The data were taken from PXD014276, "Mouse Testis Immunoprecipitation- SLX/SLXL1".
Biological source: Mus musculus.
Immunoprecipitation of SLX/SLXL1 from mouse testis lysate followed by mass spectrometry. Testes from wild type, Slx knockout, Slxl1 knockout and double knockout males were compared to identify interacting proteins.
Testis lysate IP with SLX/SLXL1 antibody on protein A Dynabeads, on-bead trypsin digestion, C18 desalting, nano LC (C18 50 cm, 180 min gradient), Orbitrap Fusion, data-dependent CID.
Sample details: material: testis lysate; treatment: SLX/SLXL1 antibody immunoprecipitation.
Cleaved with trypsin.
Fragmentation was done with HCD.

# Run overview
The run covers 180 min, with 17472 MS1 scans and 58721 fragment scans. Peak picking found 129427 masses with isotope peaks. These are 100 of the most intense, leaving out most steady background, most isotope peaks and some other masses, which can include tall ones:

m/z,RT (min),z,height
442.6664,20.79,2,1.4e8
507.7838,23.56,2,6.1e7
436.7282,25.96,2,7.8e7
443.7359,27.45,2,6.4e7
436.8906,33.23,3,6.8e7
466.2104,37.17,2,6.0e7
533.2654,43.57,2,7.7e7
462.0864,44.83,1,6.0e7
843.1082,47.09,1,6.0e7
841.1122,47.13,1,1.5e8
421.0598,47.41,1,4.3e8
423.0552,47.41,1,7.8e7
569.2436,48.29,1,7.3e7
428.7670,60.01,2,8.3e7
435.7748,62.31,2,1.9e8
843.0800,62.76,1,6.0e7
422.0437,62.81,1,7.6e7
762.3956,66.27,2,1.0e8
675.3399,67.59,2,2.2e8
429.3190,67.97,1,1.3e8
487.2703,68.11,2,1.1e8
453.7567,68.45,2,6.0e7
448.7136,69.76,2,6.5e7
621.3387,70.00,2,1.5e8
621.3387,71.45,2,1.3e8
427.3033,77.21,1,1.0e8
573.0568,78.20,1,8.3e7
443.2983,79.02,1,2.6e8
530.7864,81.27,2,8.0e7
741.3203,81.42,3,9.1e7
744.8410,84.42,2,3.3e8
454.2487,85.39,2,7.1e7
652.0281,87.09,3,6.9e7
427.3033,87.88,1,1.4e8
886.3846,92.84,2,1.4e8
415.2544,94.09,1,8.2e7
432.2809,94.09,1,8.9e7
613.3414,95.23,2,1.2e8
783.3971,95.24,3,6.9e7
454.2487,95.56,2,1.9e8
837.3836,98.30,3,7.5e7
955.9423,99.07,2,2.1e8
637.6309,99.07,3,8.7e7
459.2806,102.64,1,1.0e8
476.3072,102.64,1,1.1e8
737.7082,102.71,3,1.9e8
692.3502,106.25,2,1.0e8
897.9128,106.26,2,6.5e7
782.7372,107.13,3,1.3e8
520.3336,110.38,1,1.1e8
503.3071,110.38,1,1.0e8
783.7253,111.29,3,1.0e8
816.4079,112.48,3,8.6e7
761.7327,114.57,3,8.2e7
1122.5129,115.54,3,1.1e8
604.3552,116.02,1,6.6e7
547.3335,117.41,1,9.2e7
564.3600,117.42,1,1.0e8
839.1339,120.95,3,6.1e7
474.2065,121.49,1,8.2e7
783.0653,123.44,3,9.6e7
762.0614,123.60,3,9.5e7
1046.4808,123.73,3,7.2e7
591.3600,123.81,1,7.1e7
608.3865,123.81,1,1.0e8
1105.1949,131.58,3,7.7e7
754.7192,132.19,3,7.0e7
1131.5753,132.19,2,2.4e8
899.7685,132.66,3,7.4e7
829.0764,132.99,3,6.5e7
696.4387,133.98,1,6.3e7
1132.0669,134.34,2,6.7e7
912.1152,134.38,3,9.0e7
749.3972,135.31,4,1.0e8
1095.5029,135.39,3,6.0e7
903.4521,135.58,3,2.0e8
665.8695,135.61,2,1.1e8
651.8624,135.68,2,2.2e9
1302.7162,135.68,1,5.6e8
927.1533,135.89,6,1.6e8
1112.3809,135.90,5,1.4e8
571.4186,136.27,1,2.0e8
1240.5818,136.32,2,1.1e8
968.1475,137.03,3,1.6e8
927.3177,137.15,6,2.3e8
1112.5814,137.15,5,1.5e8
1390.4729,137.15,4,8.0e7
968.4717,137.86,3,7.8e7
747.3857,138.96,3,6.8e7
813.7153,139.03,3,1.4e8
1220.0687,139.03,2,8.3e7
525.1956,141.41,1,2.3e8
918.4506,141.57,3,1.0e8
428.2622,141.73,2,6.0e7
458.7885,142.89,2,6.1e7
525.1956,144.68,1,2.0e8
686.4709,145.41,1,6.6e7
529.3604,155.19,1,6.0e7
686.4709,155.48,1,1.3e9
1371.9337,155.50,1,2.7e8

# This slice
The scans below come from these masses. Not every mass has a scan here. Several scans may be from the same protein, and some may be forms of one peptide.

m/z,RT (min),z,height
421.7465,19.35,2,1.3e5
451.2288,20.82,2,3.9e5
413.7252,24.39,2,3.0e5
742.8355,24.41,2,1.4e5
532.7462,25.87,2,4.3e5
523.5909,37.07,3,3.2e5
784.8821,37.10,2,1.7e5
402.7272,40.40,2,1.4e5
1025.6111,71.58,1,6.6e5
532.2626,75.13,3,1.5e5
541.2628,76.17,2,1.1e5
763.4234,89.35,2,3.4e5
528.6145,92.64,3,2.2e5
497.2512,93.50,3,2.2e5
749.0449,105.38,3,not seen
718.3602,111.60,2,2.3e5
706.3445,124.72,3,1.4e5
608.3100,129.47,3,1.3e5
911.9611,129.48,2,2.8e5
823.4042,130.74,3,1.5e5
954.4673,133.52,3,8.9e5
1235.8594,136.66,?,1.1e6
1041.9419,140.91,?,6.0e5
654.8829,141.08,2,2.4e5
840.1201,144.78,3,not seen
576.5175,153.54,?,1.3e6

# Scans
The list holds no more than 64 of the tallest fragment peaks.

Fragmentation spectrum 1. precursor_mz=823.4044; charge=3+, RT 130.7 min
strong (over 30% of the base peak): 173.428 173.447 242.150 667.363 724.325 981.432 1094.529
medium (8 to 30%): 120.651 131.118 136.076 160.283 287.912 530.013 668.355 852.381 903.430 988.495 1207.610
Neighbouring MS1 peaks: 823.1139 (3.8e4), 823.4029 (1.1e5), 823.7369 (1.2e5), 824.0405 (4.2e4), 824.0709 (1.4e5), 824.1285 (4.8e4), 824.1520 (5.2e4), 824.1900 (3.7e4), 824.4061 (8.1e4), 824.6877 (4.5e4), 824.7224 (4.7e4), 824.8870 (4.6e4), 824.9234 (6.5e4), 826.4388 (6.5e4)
Top hit: none found

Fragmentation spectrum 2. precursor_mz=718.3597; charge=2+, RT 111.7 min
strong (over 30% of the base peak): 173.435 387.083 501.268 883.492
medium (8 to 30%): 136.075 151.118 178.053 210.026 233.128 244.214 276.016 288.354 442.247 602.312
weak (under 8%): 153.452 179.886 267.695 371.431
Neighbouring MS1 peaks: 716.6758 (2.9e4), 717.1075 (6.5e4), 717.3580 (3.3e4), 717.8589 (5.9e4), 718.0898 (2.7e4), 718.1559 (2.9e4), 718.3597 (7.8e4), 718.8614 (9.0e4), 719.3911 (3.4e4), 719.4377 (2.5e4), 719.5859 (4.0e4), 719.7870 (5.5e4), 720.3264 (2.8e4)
Top hit: (ac)-SYPYPALTPEQK
Conf.: fairly confident, 90%
Alternative assignments: none in contention
Protein: a variant or close relative of Fructose-bisphosphate aldolase A (Aldoa, P05064)
Marked peaks:
y4 501.27
y5 602.31
y8 883.49
y8^2+ 442.25
immonium Y 136.08

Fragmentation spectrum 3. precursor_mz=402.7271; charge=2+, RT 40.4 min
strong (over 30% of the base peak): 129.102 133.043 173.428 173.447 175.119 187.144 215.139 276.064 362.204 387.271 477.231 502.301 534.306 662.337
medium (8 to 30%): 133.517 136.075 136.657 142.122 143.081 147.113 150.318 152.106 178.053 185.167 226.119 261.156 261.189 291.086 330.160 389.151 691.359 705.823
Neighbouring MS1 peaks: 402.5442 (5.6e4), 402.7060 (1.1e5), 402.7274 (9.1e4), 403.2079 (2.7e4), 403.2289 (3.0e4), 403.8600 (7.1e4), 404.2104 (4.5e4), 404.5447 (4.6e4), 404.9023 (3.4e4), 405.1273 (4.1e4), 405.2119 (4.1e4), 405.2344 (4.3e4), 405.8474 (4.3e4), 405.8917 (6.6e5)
Top hit: LTIDTNK
Conf.: confident, 98%
Alternative assignments: none in contention
Protein: Protein PTHB1 (Bbs9, Q811G0)
Marked peaks:
y1 147.11
y2 261.16
y3 362.20
y4 477.23
y6 691.36
b2 215.14
y1-H2O 129.10
a2 187.14

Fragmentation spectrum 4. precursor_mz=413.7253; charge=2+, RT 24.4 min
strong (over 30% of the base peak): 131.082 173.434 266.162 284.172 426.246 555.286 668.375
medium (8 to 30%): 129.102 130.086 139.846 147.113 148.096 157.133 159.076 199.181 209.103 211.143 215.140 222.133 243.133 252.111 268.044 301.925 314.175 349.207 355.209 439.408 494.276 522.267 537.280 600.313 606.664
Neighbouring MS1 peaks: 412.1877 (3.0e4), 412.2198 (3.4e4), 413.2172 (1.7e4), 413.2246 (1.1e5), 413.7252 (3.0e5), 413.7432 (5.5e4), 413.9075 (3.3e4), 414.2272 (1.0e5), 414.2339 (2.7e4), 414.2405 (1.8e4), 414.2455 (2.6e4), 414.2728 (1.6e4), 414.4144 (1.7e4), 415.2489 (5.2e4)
Top hit: SALEAAHK
Conf.: confident, 99%
Alternative assignments: none in contention
Protein: Alcohol dehydrogenase class-3 (Adh5, P28474)
Marked peaks:
y1 147.11
y2 284.17
y3 355.21
y4 426.25
y5 555.29
y6 668.38
b2 159.08
y1-H2O 129.10
y1-NH3 130.09
y2-H2O 266.16
y5-H2O 537.28
a2 131.08
AH internal 209.10
LE-CO internal 215.14
LE internal 243.13

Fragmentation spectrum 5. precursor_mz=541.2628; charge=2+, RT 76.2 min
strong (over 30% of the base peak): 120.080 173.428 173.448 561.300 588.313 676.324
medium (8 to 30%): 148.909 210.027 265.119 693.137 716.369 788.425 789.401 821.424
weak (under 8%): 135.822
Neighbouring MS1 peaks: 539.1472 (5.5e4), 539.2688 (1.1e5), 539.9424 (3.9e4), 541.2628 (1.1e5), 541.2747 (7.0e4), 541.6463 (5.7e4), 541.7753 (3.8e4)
Top hit: EYLDGLESR
Conf.: fairly confident, 90%
Alternative assignments: none in contention
Protein: Cyclic AMP-responsive element-binding protein 3-like protein 4 (Creb3l4, Q9D2A5)
Marked peaks:
y5 561.30
y6 676.32
y7 789.40
a2 265.12

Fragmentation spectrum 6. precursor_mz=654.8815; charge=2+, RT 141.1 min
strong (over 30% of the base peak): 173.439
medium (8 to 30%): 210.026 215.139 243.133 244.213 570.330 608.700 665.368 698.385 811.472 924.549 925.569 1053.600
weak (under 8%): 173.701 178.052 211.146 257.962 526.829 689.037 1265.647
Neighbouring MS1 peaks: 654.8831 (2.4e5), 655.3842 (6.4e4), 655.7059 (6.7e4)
Top hit: AALELLQYFLK
Conf.: confident, 99%
Alternative assignments: none in contention
Protein: RNA exonuclease 5 (Rexo5, D3YW29)
Marked peaks:
y4 570.33
y5 698.39
y6 811.47
y7 924.55
y8 1053.60

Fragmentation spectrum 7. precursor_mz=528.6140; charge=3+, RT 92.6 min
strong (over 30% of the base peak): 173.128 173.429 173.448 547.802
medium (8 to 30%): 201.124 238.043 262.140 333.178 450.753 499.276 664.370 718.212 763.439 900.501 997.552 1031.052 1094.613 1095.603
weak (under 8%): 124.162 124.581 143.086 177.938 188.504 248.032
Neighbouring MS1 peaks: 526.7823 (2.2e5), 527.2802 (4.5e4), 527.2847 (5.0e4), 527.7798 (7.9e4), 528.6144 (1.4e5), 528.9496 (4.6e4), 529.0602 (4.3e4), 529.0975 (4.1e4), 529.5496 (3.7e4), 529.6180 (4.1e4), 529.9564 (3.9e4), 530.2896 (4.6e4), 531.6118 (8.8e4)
Top hit: SLGTMPPHVFAIADK
Conf.: confident, 99%
Alternative assignments: none in contention
Protein: Unconventional myosin-VI (Myo6, Q64331)
Marked peaks:
y2 262.14
y3 333.18
y6 664.37
y7 763.44
y8 900.50
y8^2+ 450.75
y9 997.55
y9^2+ 499.28
y10 1094.61
y10^2+ 547.80
b2 201.12
a2 173.13

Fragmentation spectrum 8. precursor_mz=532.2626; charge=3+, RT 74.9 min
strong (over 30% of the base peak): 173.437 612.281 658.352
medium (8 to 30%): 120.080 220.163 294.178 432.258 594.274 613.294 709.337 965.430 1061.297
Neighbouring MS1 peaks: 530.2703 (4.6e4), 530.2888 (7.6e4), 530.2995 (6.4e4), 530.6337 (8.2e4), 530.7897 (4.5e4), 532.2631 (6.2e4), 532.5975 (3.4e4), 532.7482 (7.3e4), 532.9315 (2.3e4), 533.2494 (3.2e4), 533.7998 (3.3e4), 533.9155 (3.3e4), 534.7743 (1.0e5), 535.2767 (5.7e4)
Top hit: HLMTEPPMPEVSAR
Conf.: fairly confident, 90%
Alternative assignments: none in contention
Protein: Protein PTHB1 (Bbs9, Q811G0)
Marked peaks:
y4 432.26
y6 658.35
b5 612.28
b6 709.34
b5-H2O 594.27

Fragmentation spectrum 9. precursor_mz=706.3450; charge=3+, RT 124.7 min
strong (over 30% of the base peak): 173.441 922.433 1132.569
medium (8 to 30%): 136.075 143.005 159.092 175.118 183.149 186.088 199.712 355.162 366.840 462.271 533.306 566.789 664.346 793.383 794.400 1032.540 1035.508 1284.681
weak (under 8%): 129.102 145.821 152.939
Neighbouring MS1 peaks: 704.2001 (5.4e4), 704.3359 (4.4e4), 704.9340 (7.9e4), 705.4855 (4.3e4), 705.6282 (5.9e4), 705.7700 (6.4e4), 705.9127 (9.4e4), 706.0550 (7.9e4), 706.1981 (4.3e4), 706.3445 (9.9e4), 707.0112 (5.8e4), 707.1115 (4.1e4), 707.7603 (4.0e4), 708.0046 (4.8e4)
Top hit: ANTPAADVSSAPLEEMASSLR
Conf.: fairly confident, 90%
Alternative assignments: none in contention
Protein: Inactive serine protease 39 (Prss39, O70169)
Marked peaks:
y1 175.12
y4 462.27
y5 533.31
y6 664.35
y7 793.38
y8 922.43
y9 1035.51
y10 1132.57
y10^2+ 566.79
b2 186.09
PAAD internal 355.16

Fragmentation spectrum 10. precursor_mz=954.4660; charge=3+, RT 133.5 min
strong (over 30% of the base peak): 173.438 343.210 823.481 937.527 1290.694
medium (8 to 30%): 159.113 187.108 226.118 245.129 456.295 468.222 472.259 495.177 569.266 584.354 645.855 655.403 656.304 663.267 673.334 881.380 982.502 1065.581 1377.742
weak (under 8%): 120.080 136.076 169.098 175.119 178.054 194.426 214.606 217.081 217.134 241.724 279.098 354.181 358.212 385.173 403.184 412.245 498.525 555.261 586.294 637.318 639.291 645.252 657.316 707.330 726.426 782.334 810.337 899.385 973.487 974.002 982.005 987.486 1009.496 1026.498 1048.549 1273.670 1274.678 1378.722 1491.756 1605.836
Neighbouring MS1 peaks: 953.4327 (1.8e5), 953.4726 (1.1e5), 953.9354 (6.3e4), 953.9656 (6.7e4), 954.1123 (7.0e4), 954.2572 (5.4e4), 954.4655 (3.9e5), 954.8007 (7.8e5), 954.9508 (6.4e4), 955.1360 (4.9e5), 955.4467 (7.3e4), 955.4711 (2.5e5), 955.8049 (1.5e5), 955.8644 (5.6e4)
Top hit: SVTDYDFAPFLNNSPQQNPAAQLPAR
Conf.: confident, 99%
Alternative assignments: none in contention
Protein: Unconventional myosin-VI (Myo6, Q64331)
Marked peaks:
y1 175.12
y3 343.21
y4 456.30
y5 584.35
y7 726.43
y8 823.48
y8^2+ 412.25
y9 937.53
y10 1065.58
y12 1290.69
y12^2+ 645.86
y13 1377.74
y14 1491.76
y15 1605.84
y18^2+ 982.01
b2 187.11
b4 403.18
b8 899.39
y10-NH3 1048.55
y12-NH3 1273.67
y18-NH3^2+ 973.49
b2-H2O 169.10
b4-H2O 385.17
b6-H2O 663.27
b7-H2O 810.34
b8-H2O 881.38
a2 159.11
TD internal 217.08
PF-CO internal 217.13
PQ internal 226.12
PF internal 245.13
DY internal 279.10
PQQ internal 354.18
PFL internal 358.21
PQQN internal 468.22
PFLN internal 472.26
TDYD internal 495.18
PFLNNS internal 673.33
immonium F 120.08
immonium Y 136.08
y12-NH3 iso1 1274.68

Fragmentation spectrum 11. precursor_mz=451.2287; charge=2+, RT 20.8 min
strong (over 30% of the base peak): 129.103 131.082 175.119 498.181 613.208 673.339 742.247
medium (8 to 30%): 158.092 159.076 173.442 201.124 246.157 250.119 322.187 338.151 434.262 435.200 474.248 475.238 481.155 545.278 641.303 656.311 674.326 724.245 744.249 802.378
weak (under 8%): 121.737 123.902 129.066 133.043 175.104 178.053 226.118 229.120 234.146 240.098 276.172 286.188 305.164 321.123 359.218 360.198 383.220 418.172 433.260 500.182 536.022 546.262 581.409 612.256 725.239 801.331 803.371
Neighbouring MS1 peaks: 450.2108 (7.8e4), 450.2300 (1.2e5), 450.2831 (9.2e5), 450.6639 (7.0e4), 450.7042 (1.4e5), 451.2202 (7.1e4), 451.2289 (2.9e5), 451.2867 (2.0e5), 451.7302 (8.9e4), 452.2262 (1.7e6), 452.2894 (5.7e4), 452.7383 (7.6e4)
Top hit: VEQANNAR
Conf.: confident, 99%
Alternative assignments: none in contention
Protein: Unconventional myosin-VI (Myo6, Q64331)
Marked peaks:
y1 175.12
y2 246.16
y3 360.20
y4 474.25
y5 545.28
y6 673.34
y7 802.38
b2 229.12
b6 656.31
y1-NH3 158.09
a2 201.12

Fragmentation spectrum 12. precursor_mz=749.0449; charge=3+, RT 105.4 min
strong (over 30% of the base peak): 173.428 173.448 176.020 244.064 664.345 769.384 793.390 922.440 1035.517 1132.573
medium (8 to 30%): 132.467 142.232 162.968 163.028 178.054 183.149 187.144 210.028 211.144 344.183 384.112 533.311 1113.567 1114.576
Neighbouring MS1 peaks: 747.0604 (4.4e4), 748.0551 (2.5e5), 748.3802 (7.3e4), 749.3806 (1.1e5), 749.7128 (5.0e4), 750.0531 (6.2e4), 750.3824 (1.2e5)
Compared with scan 9, this peptide measures about 128.10 Da heavier. Shared peaks include that scan's y5, y6, y7, y8, y9 and y10.
Top hit: KANTPAADVSSAPLEEMASSLR
Conf.: fairly confident, 90%
Alternative assignments: none in contention
Protein: Inactive serine protease 39 (Prss39, O70169)
Marked peaks:
y5 533.31
y6 664.35
y7 793.39
y8 922.44
y9 1035.52
y10 1132.57
b8 769.38
b12 1113.57
y10-H2O 1114.58
PL-CO internal 183.15
PL internal 211.14

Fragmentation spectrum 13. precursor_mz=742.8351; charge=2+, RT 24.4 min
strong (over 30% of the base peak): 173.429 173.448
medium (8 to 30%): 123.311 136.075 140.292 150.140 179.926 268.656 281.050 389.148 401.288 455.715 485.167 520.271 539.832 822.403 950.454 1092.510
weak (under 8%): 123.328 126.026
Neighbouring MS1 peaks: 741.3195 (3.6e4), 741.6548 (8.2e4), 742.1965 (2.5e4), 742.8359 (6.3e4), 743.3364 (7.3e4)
Top hit: ENYQQSSQSSQAK
Conf.: fairly confident, 90%
Alternative assignments: none in contention
Protein: BBSome complex member BBS7 (Bbs7, Q8K2G4)
Marked peaks:
y5 520.27
y8 822.40
y9 950.45
b3-H2O 389.15
immonium Y 136.08

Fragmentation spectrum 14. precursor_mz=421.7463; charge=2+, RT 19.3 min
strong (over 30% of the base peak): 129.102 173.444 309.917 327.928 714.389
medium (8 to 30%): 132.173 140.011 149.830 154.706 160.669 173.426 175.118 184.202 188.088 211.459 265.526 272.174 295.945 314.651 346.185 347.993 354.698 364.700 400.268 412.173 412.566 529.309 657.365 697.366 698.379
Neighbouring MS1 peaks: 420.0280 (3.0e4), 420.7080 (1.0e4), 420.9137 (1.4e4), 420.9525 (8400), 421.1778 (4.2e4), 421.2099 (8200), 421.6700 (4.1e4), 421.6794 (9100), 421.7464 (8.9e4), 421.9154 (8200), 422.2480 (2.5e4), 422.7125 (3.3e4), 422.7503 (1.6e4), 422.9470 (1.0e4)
Top hit: KGQEKPR
Conf.: confident, 99%
Alternative assignments: none in contention
Protein: Aspartate--tRNA ligase, cytoplasmic (Dars1, Q922B2)
Marked peaks:
y1 175.12
y2 272.17
y3 400.27
y4 529.31
y5 657.37
y6 714.39
y6-NH3 697.37

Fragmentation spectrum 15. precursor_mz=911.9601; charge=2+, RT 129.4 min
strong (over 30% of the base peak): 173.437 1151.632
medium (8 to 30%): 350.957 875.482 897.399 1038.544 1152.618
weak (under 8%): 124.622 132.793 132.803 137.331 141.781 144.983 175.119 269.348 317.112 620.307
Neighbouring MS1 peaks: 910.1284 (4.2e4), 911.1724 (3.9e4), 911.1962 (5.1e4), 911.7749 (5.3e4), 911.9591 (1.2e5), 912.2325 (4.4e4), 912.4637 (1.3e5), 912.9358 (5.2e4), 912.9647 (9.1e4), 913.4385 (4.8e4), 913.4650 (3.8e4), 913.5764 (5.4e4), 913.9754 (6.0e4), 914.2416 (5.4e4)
Top hit: DNSQNILYLQMNTLR
Conf.: fairly confident, 90%
Alternative assignments: none in contention
Protein: Igh protein (Igh, Q8VEA0)
Marked peaks:
y1 175.12
y7 875.48
y8 1038.54
y9 1151.63
b3 317.11

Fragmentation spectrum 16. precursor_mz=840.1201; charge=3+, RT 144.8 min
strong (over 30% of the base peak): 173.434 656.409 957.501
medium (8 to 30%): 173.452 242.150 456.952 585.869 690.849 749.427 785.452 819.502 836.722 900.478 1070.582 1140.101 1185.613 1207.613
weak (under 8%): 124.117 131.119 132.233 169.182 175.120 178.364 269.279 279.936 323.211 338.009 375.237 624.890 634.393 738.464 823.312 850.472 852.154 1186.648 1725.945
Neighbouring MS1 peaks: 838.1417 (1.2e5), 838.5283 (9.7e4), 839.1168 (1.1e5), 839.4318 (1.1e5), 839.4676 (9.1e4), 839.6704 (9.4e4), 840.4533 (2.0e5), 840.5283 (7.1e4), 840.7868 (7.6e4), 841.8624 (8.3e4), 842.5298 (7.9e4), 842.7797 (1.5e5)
Top hit: LQPGPVGLLDTIEDLGDEPALSLR
Conf.: fairly confident, 90%
Alternative assignments: none in contention
Protein: Receptor expression-enhancing protein 2 (Reep2, Q8VCD6)
Marked peaks:
y1 175.12
y3 375.24
y6 656.41
y7 785.45
y8 900.48
y9 957.50
y10 1070.58
y11 1185.61
b2 242.15

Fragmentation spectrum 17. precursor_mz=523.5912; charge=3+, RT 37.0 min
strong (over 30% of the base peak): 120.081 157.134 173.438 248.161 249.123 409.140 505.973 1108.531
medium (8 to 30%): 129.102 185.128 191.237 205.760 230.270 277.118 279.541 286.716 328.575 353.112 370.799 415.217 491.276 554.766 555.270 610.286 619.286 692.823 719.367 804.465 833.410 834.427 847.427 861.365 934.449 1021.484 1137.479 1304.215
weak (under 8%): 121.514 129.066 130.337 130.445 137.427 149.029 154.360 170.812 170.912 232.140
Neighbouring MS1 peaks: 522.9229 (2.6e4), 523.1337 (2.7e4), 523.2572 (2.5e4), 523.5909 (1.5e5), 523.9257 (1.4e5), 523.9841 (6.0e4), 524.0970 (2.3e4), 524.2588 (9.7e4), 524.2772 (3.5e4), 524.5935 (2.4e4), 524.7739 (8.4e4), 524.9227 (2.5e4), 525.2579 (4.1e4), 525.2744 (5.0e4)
Top hit: ALFESSTNNNKDTK
Conf.: confident, 99%
Alternative assignments: none in contention
Protein: Unconventional myosin-VI (Myo6, Q64331)
Marked peaks:
y2 248.16
y4 491.28
y6 719.37
y7 833.41
y8 934.45
y9 1021.48
y10 1108.53
y10^2+ 554.77
y11^2+ 619.29
y12^2+ 692.82
b2 185.13
y1-H2O 129.10
y11-H2O^2+ 610.29
a2 157.13
immonium F 120.08
y10^2+ iso1 555.27

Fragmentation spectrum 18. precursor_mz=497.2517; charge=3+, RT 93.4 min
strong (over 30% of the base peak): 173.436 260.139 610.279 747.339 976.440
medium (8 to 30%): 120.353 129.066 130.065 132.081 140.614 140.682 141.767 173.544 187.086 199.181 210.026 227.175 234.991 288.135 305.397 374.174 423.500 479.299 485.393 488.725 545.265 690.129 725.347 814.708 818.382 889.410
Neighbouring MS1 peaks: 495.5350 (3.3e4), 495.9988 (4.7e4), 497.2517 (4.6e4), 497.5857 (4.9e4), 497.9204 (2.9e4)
Top hit: TWLLSAAHC(cam)FQR
Conf.: confident, 99%
Alternative assignments: none in contention
Protein: Inactive serine protease 39 (Prss39, O70169)
Marked peaks:
y4 610.28
y5 747.34
y5^2+ 374.17
y6 818.38
y7 889.41
y8 976.44
y8^2+ 488.73
y9^2+ 545.27
b2 288.14
a2 260.14
LL-CO internal 199.18
LL internal 227.18

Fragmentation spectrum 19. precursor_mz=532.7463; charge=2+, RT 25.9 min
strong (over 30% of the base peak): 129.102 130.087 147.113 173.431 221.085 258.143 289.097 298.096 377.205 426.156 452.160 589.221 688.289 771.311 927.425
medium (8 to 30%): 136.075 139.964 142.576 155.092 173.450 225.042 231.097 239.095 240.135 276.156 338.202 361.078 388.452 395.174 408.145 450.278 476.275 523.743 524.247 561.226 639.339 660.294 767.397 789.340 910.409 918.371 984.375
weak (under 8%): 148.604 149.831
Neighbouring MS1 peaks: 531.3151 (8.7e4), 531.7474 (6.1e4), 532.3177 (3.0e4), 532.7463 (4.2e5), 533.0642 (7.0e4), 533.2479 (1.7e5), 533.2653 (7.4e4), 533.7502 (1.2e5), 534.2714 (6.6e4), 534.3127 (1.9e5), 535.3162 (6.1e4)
Top hit: HC(cam)QYVTEK
Conf.: confident, 99%
Alternative assignments: none in contention
Protein: a variant or close relative of Fructose-bisphosphate aldolase A (Aldoa, P05064)
Marked peaks:
y1 147.11
y2 276.16
y3 377.21
y4 476.28
y5 639.34
y6 767.40
y7 927.43
b2 298.10
b3 426.16
b4 589.22
b5 688.29
b6 789.34
b6^2+ 395.17
b7 918.37
y1-H2O 129.10
y1-NH3 130.09
y2-H2O 258.14
y7-NH3 910.41
b3-H2O 408.15
a4 561.23
a5 660.29
p-H2O^2+ 523.74
TE internal 231.10
C(cam)Q internal 289.10
C(cam)QY internal 452.16
immonium Y 136.08
p-H2O^2+ iso1 524.25

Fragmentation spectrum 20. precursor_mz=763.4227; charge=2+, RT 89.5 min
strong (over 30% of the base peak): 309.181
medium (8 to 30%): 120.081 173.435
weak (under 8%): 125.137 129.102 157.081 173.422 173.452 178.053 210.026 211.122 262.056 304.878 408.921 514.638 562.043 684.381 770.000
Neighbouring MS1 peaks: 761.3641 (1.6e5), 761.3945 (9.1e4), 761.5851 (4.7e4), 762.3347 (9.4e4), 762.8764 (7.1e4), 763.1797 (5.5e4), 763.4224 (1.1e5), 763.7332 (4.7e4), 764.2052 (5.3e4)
Top hit: no confident match

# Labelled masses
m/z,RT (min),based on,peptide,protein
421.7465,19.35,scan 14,KGQEKPR,Dars1
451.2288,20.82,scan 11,VEQANNAR,Myo6
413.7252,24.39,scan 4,SALEAAHK,Adh5
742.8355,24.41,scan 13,ENYQQSSQSSQAK,Bbs7
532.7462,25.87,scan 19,HC(cam)QYVTEK,a variant or close relative of Aldoa
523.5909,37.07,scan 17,ALFESSTNNNKDTK,Myo6
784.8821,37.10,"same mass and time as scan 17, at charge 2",ALFESSTNNNKDTK,Myo6
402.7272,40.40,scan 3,LTIDTNK,Bbs9
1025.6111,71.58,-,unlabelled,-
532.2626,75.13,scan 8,HLMTEPPMPEVSAR,Bbs9
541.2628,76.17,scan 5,EYLDGLESR,Creb3l4
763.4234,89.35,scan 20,unlabelled,-
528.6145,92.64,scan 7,SLGTMPPHVFAIADK,Myo6
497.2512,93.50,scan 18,TWLLSAAHC(cam)FQR,Prss39
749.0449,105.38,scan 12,KANTPAADVSSAPLEEMASSLR,Prss39
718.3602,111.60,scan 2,(ac)-SYPYPALTPEQK,a variant or close relative of Aldoa
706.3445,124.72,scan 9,ANTPAADVSSAPLEEMASSLR,Prss39
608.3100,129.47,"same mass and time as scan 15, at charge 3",DNSQNILYLQMNTLR,Igh
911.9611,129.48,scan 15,DNSQNILYLQMNTLR,Igh
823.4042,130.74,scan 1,unlabelled,-
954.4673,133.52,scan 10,SVTDYDFAPFLNNSPQQNPAAQLPAR,Myo6
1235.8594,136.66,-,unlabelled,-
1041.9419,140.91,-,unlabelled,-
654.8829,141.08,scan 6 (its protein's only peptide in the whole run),AALELLQYFLK,Rexo5 (rests on one peptide)
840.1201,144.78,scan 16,LQPGPVGLLDTIEDLGDEPALSLR,Reep2
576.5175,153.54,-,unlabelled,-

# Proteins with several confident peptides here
- Scans 2 and 19: 2 peptides of Fructose-bisphosphate aldolase A (Aldoa, P05064) or of its close relatives.
- Scans 3 and 8: 2 peptides of Protein PTHB1 (Bbs9, Q811G0). These scans cover residues 547-553 and 867-880 of its 885 residues.
- Scans 7, 10, 11 and 17: 4 peptides of Unconventional myosin-VI (Myo6, Q64331). These scans cover residues 119-133, 413-420, 619-632 and 1110-1135 of its 1262 residues.
- Scans 9, 12 and 18: 3 peptides of Inactive serine protease 39 (Prss39, O70169). These scans cover residues 101-112 and 311-332 of its 367 residues.